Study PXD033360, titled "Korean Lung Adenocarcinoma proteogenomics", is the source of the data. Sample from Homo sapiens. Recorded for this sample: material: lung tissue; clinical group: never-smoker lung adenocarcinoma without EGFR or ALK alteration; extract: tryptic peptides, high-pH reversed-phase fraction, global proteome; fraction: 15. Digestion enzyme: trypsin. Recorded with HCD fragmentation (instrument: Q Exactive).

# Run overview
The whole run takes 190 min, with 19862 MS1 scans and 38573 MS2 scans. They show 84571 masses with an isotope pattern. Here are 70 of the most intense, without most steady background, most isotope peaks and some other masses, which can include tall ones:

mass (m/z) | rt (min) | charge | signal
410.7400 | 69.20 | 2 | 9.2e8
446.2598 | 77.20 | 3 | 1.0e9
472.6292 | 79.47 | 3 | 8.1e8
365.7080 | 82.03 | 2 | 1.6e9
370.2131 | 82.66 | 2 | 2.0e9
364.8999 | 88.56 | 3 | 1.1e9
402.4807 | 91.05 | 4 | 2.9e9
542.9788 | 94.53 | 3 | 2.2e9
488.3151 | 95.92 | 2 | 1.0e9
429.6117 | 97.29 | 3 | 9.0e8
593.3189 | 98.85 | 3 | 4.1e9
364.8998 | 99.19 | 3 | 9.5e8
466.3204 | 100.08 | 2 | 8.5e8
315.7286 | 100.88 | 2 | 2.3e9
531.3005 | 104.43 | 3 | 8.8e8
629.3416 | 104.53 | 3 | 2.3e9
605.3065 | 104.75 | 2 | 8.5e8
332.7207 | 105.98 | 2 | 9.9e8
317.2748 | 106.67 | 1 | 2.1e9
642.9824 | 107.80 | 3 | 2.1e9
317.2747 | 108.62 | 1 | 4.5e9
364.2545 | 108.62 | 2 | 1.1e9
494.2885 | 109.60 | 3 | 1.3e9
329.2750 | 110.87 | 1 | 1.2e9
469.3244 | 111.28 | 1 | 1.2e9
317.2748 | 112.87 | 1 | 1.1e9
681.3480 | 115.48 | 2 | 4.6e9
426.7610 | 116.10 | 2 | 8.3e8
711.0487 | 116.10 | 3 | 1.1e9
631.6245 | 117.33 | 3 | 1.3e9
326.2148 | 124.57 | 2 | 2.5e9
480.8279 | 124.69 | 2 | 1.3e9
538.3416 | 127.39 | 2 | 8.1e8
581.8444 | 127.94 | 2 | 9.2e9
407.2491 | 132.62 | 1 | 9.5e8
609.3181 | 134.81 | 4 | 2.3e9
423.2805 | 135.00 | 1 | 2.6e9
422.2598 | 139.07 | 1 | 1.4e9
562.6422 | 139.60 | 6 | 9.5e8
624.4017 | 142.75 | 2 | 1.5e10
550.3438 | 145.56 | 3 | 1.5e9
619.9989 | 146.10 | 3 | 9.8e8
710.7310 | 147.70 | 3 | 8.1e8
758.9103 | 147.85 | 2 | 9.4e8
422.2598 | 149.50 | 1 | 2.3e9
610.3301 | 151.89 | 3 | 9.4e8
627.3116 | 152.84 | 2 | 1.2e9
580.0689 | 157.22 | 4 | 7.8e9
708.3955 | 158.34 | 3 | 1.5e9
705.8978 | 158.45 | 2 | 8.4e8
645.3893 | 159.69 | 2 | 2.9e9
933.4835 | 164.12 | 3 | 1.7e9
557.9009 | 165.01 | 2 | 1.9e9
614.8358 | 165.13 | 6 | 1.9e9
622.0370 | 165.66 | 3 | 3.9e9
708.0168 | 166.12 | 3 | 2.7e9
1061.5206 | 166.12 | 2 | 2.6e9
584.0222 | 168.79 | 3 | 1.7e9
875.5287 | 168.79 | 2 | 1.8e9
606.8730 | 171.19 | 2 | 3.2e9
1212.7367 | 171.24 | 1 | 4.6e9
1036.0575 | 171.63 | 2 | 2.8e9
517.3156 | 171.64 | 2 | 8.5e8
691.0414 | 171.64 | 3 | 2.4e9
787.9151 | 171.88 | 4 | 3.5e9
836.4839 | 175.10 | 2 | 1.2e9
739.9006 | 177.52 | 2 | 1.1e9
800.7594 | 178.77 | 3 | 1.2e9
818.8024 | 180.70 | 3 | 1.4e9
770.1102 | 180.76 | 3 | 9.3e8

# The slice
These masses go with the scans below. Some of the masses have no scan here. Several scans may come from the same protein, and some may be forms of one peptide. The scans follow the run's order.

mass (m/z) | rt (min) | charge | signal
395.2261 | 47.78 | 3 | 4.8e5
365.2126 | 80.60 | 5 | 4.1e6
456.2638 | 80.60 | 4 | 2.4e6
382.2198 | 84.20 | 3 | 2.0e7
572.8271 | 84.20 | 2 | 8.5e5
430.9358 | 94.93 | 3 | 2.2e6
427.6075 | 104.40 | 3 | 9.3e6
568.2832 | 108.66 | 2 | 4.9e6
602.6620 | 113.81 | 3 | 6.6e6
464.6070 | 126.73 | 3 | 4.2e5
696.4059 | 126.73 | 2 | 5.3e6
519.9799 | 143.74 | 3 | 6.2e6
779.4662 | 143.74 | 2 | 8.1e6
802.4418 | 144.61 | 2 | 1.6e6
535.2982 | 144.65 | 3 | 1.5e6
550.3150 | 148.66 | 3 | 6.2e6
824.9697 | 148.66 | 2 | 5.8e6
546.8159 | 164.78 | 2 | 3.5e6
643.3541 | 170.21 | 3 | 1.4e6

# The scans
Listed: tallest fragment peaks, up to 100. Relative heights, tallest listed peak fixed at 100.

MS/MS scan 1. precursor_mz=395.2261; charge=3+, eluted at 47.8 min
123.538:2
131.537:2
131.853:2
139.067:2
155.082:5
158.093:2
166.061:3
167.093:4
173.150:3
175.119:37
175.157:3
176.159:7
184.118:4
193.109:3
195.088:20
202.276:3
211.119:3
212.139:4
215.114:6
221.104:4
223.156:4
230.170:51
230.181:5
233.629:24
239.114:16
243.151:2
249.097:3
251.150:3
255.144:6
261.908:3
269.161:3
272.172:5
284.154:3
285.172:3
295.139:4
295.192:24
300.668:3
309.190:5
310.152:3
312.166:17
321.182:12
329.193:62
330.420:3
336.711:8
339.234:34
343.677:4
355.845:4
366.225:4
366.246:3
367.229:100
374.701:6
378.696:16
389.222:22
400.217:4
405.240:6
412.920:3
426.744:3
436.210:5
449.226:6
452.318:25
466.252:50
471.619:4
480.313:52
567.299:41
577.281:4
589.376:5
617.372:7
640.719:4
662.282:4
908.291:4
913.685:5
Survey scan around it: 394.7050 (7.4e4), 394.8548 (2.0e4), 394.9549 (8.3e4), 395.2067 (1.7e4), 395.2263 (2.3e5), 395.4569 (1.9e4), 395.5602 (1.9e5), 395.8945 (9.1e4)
Candidate: (+229.16)-HLHTHGPR (99%)
From: Transcriptional repressor protein YY1 (YY1, P25490)
Matched peaks:
y1	175.12
y2	272.17
y3	329.19
y4	466.25
y4++	233.63
y5	567.30
y5++	284.15
b1	367.23
b1++	184.12
b2	480.31
b3	617.37
b3++	309.19
y1-NH3	158.09
y2-NH3	255.14
y3-NH3	312.17
y4-NH3	449.23
y6-H2O++	343.68
y7-H2O++	400.22
a1	339.23
a2	452.32
a3	589.38
p-H2O+++	389.22
int GP	155.08
int HG-CO	167.09
int HG	195.09
int HT-CO	211.12
int HT-H2O	221.10
int LH-CO	223.16
int HT	239.11
int LH	251.15
whole tag	230.17

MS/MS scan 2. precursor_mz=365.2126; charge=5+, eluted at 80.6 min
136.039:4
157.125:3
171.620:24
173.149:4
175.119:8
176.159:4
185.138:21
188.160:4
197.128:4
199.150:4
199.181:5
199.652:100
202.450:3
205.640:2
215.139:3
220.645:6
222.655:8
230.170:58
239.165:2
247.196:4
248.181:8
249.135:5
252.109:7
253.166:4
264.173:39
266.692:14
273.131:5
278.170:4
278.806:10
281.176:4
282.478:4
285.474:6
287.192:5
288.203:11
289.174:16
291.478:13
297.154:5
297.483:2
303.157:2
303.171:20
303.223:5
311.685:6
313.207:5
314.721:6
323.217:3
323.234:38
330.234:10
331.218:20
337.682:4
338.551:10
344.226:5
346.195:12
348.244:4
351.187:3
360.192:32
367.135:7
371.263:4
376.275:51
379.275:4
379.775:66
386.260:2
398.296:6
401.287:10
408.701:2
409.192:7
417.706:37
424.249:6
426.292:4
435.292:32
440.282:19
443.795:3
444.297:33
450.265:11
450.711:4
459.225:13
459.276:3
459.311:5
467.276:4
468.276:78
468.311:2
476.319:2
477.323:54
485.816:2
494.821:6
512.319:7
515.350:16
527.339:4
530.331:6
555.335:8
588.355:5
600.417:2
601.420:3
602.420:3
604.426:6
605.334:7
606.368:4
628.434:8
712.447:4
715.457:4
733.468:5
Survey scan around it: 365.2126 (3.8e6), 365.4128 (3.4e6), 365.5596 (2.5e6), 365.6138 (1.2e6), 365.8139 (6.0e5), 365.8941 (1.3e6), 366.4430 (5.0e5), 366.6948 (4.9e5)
Candidate: (+229.16)-THHNDTELIRK(+229.16) (99%)
From: GMP synthase [glutamine-hydrolyzing] (GMPS, P49915)
Matched peaks:
y1	376.28
y2++	266.69
y3++	323.23
y4++	379.78
y5++	444.30
y6++	494.82
b1	331.22
b2	468.28
b3	605.33
b3++	303.17
b3+++	202.45
b4++	360.19
b5++	417.71
b5+++	278.81
y2-NH3	515.35
y3-NH3	628.43
y3-NH3++	314.72
y4-NH3++	371.26
y5-H2O++	435.29
y6-H2O++	485.82
b2-H2O	450.27
b4-H2O++	351.19
b5-H2O++	408.70
b5-NH3++	409.19
b6-H2O++	459.23
a1	303.22
a2	440.28
int HN	252.11
int HND	367.14
int ELIR	512.32
whole tag	230.17

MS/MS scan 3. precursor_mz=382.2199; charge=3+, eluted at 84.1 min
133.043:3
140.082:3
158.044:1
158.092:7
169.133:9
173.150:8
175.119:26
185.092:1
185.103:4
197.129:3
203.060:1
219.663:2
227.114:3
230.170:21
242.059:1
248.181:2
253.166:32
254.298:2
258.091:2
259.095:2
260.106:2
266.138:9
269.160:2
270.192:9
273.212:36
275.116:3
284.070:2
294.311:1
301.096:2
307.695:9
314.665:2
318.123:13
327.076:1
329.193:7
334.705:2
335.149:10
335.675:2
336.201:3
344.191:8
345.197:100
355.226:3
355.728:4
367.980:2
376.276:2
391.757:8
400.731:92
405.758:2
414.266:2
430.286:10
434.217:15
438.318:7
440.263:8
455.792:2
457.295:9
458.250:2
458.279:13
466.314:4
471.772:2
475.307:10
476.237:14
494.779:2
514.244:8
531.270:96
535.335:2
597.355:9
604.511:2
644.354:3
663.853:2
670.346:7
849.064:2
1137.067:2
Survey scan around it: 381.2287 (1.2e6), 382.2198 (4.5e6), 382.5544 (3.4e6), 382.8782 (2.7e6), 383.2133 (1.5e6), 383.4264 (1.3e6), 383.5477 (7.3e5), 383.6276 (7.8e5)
Candidate: (+229.16)-DIRPVC(+57.02)R (99%)
From: ATP-dependent RNA helicase DDX39A (DDX39A, O00148)
Matched peaks:
y1	175.12
y2	335.15
y3	434.22
y4	531.27
y4++	266.14
y5++	344.19
y6++	400.73
b1	345.20
b2	458.28
b3++	307.70
b5++	405.76
y1-NH3	158.09
y2-NH3	318.12
y4-NH3	514.24
y5-NH3	670.35
y5-NH3++	335.68
b3-NH3	597.36
a2	430.29
int PV-CO	169.13
int PV	197.13
int VC(+57.02)	260.11
int IR	270.19
int IRPV	466.31
immonium C(cam)	133.04
whole tag	230.17

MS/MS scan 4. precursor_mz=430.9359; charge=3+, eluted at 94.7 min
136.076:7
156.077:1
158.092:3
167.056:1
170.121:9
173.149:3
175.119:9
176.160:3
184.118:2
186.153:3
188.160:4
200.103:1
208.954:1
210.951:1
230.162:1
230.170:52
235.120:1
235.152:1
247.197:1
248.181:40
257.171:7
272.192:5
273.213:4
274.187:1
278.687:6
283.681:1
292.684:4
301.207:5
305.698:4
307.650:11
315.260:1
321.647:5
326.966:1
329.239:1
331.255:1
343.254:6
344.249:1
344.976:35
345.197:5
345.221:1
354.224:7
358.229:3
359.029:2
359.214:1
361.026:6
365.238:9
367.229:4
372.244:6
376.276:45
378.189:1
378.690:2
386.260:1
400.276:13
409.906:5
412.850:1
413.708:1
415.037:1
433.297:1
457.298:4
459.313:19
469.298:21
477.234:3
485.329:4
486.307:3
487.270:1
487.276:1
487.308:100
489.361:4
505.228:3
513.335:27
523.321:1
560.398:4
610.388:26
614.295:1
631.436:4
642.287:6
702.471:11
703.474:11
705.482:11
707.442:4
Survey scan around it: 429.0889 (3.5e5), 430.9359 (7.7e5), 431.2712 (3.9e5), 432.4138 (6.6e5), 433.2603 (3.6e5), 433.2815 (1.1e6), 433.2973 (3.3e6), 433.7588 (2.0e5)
Candidate: (+229.16)-LGSPPPHK(+229.16) (99%)
From: Switch-associated protein 70 (SWAP70, Q9UH65)
Matched peaks:
y1	376.28
y2	513.34
y2++	257.17
y3	610.39
y3++	305.70
y4	707.44
y4++	354.22
b1	343.25
b2	400.28
b3	487.31
b3-H2O	469.30
a1	315.26
a3	459.31
int PH	235.12
whole tag	230.17

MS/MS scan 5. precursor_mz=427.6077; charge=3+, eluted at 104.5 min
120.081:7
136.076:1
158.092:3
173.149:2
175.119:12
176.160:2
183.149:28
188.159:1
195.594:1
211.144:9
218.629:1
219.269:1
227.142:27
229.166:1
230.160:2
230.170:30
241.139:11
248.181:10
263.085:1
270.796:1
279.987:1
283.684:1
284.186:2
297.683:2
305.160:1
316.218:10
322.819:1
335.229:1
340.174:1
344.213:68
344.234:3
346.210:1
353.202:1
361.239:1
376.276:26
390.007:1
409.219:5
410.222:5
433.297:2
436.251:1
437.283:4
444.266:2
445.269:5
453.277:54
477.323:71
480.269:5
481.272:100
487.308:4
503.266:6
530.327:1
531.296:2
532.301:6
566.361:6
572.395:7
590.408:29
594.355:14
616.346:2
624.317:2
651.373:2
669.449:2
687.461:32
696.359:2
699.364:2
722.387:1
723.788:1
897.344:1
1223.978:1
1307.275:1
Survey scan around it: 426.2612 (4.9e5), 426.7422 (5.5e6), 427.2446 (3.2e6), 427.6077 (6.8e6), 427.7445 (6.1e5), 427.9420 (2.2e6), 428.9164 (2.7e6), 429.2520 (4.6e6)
Candidate: (+229.16)-NHLPLTK(+229.16) (99%)
From: GH3 domain-containing protein (GHDC, Q8N2G8)
Matched peaks:
y1	376.28
y2	477.32
y3	590.41
y4	687.46
y4++	344.23
b1	344.21
b2	481.27
b2++	241.14
b3	594.36
b3++	297.68
b4++	346.21
b6++	453.28
y2-H2O++	230.16
y3-H2O	572.40
y4-H2O	669.45
y4-H2O++	335.23
b6-H2O++	444.27
a1	316.22
a3	566.36
int LP-CO	183.15
int LP	211.14
whole tag	230.17

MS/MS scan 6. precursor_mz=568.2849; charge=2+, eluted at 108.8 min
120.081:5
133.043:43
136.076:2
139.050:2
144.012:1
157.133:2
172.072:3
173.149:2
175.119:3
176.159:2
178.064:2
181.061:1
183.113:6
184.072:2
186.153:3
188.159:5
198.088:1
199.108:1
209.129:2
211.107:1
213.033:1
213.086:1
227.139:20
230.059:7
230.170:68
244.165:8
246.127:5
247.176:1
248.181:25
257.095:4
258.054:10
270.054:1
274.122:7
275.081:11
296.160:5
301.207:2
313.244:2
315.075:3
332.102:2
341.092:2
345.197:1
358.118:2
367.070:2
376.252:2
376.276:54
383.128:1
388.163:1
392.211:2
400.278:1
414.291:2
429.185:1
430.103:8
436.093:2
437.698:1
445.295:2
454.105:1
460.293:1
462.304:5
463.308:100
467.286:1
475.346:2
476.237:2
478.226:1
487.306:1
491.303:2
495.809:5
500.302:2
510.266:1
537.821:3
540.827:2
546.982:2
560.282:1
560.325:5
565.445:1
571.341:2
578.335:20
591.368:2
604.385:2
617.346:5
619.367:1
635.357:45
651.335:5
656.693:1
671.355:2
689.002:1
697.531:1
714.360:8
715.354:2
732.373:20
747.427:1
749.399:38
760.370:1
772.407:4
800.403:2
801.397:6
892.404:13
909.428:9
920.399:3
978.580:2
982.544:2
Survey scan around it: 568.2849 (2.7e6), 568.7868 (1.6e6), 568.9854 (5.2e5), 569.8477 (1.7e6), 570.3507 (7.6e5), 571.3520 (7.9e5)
Candidate: (+42.01)-ALC(+57.02)NGDSK(+229.16) (99%)
From: GMP synthase [glutamine-hydrolyzing] (GMPS, P49915)
Matched peaks:
y1	376.28
y2	463.31
y3	578.34
y4	635.36
y5	749.40
y6	909.43
b2	227.14
y2-H2O	445.30
y3-H2O	560.33
y4-H2O	617.35
y5-NH3	732.37
y6-NH3	892.40
b2-H2O	209.13
int NG	172.07
int LC(+57.02)-CO	246.13
int LC(+57.02)	274.12
int C(+57.02)N	275.08
int C(+57.02)NG	332.10
int LC(+57.02)N	388.16
immonium C(cam)	133.04
whole tag	230.17

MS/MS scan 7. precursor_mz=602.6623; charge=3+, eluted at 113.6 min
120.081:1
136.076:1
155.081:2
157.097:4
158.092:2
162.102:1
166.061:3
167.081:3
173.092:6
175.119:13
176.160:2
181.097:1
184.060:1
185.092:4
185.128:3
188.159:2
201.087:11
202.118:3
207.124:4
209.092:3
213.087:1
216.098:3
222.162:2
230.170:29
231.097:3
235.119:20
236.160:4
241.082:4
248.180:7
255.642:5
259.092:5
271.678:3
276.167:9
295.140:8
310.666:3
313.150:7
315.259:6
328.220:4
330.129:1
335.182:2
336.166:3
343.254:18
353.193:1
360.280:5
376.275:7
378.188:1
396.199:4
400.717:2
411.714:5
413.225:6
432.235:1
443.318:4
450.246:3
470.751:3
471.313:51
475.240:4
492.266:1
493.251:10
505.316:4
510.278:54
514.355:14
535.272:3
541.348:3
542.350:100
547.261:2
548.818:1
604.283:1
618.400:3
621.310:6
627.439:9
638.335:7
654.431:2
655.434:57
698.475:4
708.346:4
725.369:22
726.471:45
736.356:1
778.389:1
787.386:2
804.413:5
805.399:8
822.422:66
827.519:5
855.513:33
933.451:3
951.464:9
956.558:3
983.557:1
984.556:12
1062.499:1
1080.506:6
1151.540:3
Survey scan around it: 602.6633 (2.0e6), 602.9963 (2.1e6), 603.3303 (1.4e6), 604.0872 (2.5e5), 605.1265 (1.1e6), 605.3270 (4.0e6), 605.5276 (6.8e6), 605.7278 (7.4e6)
Candidate: (+229.16)-LQALAEEPSQPHTR (99%)
From: Rho guanine nucleotide exchange factor 16 (ARHGEF16, Q5VV41)
Matched peaks:
y1	175.12
y2	276.17
y3	413.23
y4	510.28
y4++	255.64
y5	638.34
y6	725.37
y7	822.42
y7++	411.71
y8	951.46
y9	1080.51
y10	1151.54
b1	343.25
b2	471.31
b3	542.35
b4	655.43
b5	726.47
b6	855.51
b7	984.56
y1-NH3	158.09
y3-NH3	396.20
y4-H2O	492.27
y4-NH3	493.25
y5-NH3	621.31
y5-H2O++	310.67
y6-NH3	708.35
y7-H2O	804.41
y7-NH3	805.40
y8-H2O	933.45
y9-H2O	1062.50
a1	315.26
a2	443.32
a3	514.36
a4	627.44
a5	698.48
a6	827.52
a7	956.56
int PS-CO	157.10
int PS-H2O	167.08
int AE-CO	173.09
int PS	185.09
int AL	185.13
int AE	201.09
int PH-CO	207.12
int SQ	216.10
int EE-CO	231.10
int PH	235.12
int EE-H2O	241.08
int EE	259.09
int PSQ-H2O	295.14
int PSQ	313.15
int AEE	330.13
int PHT	336.17
int PSQPH	547.26
whole tag	230.17

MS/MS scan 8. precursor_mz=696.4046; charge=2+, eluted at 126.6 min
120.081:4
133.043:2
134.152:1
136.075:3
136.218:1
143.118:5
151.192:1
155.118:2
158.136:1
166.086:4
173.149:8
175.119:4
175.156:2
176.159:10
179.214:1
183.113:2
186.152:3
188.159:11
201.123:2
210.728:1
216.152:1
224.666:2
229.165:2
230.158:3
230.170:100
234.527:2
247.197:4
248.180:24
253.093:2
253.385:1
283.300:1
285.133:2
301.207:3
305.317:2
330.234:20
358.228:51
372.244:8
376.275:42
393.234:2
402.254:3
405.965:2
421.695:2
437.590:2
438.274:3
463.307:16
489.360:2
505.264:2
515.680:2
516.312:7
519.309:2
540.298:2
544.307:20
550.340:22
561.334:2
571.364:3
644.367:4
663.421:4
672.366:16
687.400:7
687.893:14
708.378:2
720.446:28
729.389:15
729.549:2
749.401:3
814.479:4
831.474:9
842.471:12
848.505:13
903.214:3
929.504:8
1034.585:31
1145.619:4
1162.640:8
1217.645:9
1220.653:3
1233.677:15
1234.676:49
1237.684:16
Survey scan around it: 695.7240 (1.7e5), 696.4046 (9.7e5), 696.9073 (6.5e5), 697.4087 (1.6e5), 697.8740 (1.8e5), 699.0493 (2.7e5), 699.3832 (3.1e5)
Candidate: (+229.16)-QWQGLSSK(+229.16) (99%)
From: Rho guanine nucleotide exchange factor 16 (ARHGEF16, Q5VV41)
Matched peaks:
y1	376.28
y2	463.31
y3	550.34
y4	663.42
y5	720.45
y6	848.51
y7	1034.59
b1	358.23
b2	544.31
b3	672.37
b4	729.39
b5	842.47
b6	929.50
y6-NH3	831.47
a1	330.23
a2	516.31
a3	644.37
a5	814.48
p-H2O++	687.40
p-NH3++	687.89
int LS-H2O	183.11
int LS	201.12
whole tag	230.17

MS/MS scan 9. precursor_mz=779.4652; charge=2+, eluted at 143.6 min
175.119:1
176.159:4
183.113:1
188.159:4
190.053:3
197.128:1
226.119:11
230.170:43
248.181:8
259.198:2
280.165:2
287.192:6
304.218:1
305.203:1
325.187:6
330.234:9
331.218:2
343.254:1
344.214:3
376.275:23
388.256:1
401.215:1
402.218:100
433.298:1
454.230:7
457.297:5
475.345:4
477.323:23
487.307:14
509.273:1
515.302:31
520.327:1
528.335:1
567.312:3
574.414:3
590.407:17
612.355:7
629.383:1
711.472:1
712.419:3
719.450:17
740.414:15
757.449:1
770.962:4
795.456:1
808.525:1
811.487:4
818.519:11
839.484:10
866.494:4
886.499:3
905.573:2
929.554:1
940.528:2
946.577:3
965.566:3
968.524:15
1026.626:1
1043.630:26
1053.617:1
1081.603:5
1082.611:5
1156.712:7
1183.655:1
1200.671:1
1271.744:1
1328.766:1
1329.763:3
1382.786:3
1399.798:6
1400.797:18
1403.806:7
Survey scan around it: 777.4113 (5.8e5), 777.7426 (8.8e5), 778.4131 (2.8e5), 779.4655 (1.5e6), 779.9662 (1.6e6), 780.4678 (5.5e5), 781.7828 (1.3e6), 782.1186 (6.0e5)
Candidate: (+229.16)-GDLPQVEITK(+229.16) (99%)
From: Rho guanine nucleotide exchange factor 16 (ARHGEF16, Q5VV41)
Matched peaks:
y1	376.28
y2	477.32
y3	590.41
y4	719.45
y5	818.52
y6	946.58
y7	1043.63
y8	1156.71
y9	1271.74
b1	287.19
b2	402.22
b3	515.30
b4	612.36
b5	740.41
b6	839.48
b7	968.52
b8	1081.60
y6-NH3	929.55
a1	259.20
a3	487.31
a5	712.42
a6	811.49
a7	940.53
a8	1053.62
int PQ	226.12
int PQV	325.19
int DLPQ	454.23
int PQVEI	567.31
whole tag	230.17
b8 isotope	1082.61

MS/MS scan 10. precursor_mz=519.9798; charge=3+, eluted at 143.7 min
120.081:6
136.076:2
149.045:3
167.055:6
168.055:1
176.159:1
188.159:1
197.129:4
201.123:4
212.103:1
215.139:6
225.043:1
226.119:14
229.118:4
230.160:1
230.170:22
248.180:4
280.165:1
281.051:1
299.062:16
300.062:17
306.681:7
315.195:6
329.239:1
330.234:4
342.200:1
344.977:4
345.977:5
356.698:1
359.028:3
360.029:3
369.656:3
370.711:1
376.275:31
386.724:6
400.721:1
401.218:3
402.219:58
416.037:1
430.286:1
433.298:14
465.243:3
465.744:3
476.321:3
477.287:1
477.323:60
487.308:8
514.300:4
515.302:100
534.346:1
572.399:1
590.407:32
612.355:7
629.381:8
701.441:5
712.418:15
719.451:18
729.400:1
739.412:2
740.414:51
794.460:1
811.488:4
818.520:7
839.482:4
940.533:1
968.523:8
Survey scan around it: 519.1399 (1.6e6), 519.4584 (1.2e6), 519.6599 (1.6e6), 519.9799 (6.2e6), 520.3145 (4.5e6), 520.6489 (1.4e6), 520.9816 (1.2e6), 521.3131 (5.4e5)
The same neutral mass as scan 9, at another charge and at about the same time. The peaks in common include scan 9's b5, b6, b7, y1, y2, y3, y4 and y5.
Candidate: (+229.16)-GDLPQVEITK(+229.16) (99%)
From: Rho guanine nucleotide exchange factor 16 (ARHGEF16, Q5VV41)
Matched peaks:
y1	376.28
y2	477.32
y3	590.41
y4	719.45
y5	818.52
b2	402.22
b3	515.30
b4	612.36
b5	740.41
b6	839.48
b7	968.52
y2-H2O++	230.16
y3-H2O	572.40
y4-H2O	701.44
a3	487.31
a5	712.42
a6	811.49
a7	940.53
p-NH3+++	514.30
int IT-H2O	197.13
int DL-CO	201.12
int IT	215.14
int PQ	226.12
int DL	229.12
int VEI	342.20
whole tag	230.17

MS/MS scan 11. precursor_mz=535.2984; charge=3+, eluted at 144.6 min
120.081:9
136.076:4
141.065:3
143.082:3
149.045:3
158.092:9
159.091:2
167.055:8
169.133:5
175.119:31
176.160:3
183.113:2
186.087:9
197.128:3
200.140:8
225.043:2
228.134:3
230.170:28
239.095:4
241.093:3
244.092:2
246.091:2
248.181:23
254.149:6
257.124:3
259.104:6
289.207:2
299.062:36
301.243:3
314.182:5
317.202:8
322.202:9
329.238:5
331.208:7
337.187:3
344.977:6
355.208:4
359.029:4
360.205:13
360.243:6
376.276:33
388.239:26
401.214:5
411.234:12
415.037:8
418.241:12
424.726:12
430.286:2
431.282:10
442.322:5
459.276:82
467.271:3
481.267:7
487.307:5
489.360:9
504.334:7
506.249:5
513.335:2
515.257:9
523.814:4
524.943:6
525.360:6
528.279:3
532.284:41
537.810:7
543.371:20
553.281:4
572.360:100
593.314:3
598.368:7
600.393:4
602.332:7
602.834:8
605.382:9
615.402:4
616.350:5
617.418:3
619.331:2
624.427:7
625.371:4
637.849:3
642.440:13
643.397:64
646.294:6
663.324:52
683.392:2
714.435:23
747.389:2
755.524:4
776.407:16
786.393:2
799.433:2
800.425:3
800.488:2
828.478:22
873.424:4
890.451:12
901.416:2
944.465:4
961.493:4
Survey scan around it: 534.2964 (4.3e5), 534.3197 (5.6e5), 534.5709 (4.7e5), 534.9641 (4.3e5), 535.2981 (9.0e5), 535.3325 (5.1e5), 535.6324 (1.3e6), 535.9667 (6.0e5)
Candidate: (+229.16)-SAALAANLMNSGVR (99%)
From: 15-hydroxyprostaglandin dehydrogenase [NAD(+)] (HPGD, P15428)
Matched peaks:
y1	175.12
y3	331.21
y4	418.24
y5	532.28
y6	663.32
y7	776.41
y8	890.45
y9	961.49
b1	317.20
b2	388.24
b3	459.28
b4	572.36
b5	643.40
b6	714.44
b7	828.48
y1-NH3	158.09
y3-NH3	314.18
y4-NH3	401.21
y5-NH3	515.26
y6-NH3	646.29
y8-NH3	873.42
y9-NH3	944.47
a1	289.21
a2	360.24
a3	431.28
a5	615.40
a7	800.49
int AA	143.08
int AN	186.09
int NL-CO	200.14
int NL	228.13
int NSG-H2O	241.09
int MN	246.09
int AAN	257.12
int NSG	259.10
whole tag	230.17

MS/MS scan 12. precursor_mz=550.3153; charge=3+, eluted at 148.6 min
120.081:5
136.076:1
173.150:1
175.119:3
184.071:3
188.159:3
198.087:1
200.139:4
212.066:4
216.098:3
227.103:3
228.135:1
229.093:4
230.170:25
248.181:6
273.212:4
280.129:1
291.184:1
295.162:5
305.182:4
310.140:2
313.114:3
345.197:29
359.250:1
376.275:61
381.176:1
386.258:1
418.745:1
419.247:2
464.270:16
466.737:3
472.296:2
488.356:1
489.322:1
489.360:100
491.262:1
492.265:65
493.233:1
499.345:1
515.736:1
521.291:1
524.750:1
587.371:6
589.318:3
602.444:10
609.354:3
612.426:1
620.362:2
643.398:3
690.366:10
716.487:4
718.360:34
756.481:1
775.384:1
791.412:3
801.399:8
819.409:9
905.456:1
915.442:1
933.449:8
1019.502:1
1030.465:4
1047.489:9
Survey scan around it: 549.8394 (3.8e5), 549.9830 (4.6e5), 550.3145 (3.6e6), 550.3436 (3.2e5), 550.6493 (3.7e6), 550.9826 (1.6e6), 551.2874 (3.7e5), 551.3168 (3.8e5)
Candidate: (+229.16)-DFPETNNILK(+229.16) (99%)
From: GMP synthase [glutamine-hydrolyzing] (GMPS, P49915)
Matched peaks:
y1	376.28
y2	489.36
y3	602.44
y4	716.49
b1	345.20
b2	492.27
b3	589.32
b4	718.36
b5	819.41
b6	933.45
b7	1047.49
y1-NH3	359.25
b5-H2O	801.40
b6-H2O	915.44
b7-NH3	1030.47
a2	464.27
a4	690.37
a5	791.41
a6	905.46
a7	1019.50
int TN-H2O	198.09
int NI-CO	200.14
int TN	216.10
int PE	227.10
int NI	228.14
int NN	229.09
immonium F	120.08
whole tag	230.17

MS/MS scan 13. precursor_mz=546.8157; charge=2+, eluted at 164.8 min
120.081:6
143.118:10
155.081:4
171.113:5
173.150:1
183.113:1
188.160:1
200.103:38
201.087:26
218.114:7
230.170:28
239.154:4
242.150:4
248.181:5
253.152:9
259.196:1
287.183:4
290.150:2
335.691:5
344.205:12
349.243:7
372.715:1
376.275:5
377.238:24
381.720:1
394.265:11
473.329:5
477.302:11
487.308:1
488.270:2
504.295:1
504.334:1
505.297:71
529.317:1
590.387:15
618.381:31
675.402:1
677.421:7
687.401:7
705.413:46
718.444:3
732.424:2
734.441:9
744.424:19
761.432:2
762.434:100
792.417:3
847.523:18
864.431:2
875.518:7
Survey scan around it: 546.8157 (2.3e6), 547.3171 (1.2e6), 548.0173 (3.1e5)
Candidate: (+229.16)-FQLSGLQA (98%)
From: Pleckstrin homology domain-containing family J member 1 (PLEKHJ1, Q9NW61)
Matched peaks:
y2	218.11
b1	377.24
b2	505.30
b3	618.38
b4	705.41
b5	762.43
b6	875.52
y2-H2O	200.10
y2-NH3	201.09
b2-NH3	488.27
b4-H2O	687.40
b5-H2O	744.42
a1	349.24
a2	477.30
a3	590.39
a4	677.42
a5	734.44
a6	847.52
int GL-CO	143.12
int GL	171.11
int QL	242.15
immonium F	120.08
whole tag	230.17

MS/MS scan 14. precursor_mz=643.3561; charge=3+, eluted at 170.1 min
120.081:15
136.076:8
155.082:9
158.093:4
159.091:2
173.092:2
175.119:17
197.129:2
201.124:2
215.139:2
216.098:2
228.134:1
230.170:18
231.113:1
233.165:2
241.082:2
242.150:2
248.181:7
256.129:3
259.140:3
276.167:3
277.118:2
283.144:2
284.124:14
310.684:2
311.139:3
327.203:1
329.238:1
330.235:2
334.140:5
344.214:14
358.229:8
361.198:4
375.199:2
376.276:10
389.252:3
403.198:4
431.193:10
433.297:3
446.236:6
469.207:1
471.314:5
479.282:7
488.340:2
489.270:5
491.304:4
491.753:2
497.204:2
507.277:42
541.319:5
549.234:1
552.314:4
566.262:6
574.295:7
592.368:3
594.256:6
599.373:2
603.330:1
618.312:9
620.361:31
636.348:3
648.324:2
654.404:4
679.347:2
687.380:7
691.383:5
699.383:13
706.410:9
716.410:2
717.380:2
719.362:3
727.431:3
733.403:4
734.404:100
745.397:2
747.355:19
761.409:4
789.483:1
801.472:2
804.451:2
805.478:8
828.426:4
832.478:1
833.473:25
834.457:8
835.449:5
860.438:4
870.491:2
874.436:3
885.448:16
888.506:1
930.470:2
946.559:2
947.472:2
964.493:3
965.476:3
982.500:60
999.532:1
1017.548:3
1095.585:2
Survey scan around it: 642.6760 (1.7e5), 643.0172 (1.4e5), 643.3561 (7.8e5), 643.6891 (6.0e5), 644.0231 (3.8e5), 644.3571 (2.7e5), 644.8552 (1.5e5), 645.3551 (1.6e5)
Candidate: (+229.16)-NYLNVLPGEFYITR (99%)
From: Ferry endosomal RAB5 effector complex subunit 3 (FERRY3, Q9NQ89)
Matched peaks:
y1	175.12
y2	276.17
y3	389.25
y4	552.31
y5	699.38
y6	828.43
y7	885.45
y8	982.50
y8++	491.75
y9	1095.59
b1	344.21
b2	507.28
b3	620.36
b4	734.40
b5	833.47
b6	946.56
y1-NH3	158.09
y2-NH3	259.14
y8-H2O	964.49
y8-NH3	965.48
b2-H2O	489.27
b3-NH3	603.33
b4-NH3	717.38
a2	479.28
a3	592.37
a4	706.41
a5	805.48
int PG	155.08
int IT-H2O	197.13
int IT	215.14
int LN	228.13
int EF	277.12
int FY-CO	283.14
int PGE	284.12
int FY	311.14
int LNV	327.20
int GEF	334.14
int PGEF	431.19
int GEFY	497.20
int PGEFY	594.26
immonium F	120.08
immonium Y	136.08
whole tag	230.17

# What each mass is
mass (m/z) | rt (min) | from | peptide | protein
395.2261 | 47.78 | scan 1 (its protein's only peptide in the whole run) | (+229.16)-HLHTHGPR | YY1 (rests on one peptide)
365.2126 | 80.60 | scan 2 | (+229.16)-THHNDTELIRK(+229.16) | GMPS
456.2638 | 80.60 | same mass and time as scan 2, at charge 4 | (+229.16)-THHNDTELIRK(+229.16) | GMPS
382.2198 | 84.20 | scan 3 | (+229.16)-DIRPVC(+57.02)R | DDX39A
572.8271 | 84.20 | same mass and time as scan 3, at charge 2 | (+229.16)-DIRPVC(+57.02)R | DDX39A
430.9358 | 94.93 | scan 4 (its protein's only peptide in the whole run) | (+229.16)-LGSPPPHK(+229.16) | SWAP70 (rests on one peptide)
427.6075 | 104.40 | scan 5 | (+229.16)-NHLPLTK(+229.16) | GHDC
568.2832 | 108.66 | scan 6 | (+42.01)-ALC(+57.02)NGDSK(+229.16) | GMPS
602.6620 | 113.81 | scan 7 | (+229.16)-LQALAEEPSQPHTR | ARHGEF16
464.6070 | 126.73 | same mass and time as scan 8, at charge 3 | (+229.16)-QWQGLSSK(+229.16) | ARHGEF16
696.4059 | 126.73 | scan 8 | (+229.16)-QWQGLSSK(+229.16) | ARHGEF16
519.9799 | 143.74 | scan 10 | (+229.16)-GDLPQVEITK(+229.16) | ARHGEF16
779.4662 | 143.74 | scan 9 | (+229.16)-GDLPQVEITK(+229.16) | ARHGEF16
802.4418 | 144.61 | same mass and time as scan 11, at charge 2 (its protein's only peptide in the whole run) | (+229.16)-SAALAANLMNSGVR | HPGD (rests on one peptide)
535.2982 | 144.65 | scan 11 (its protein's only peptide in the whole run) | (+229.16)-SAALAANLMNSGVR | HPGD (rests on one peptide)
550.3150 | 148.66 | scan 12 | (+229.16)-DFPETNNILK(+229.16) | GMPS
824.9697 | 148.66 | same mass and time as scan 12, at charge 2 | (+229.16)-DFPETNNILK(+229.16) | GMPS
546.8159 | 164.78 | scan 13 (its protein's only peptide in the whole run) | (+229.16)-FQLSGLQA | PLEKHJ1 (rests on one peptide)
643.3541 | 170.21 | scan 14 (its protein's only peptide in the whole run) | (+229.16)-NYLNVLPGEFYITR | FERRY3 (rests on one peptide)

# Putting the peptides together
- Scans 2, 6 and 12: 3 peptides of GMP synthase [glutamine-hydrolyzing] (GMPS, P49915). These scans cover residues 2-9, 390-400 and 458-467 of its 693 residues.
- Scans 7, 8, 9 and 10: 3 peptides of Rho guanine nucleotide exchange factor 16 (ARHGEF16, Q5VV41). These scans cover residues 177-190 and 621-638 of its 709 residues.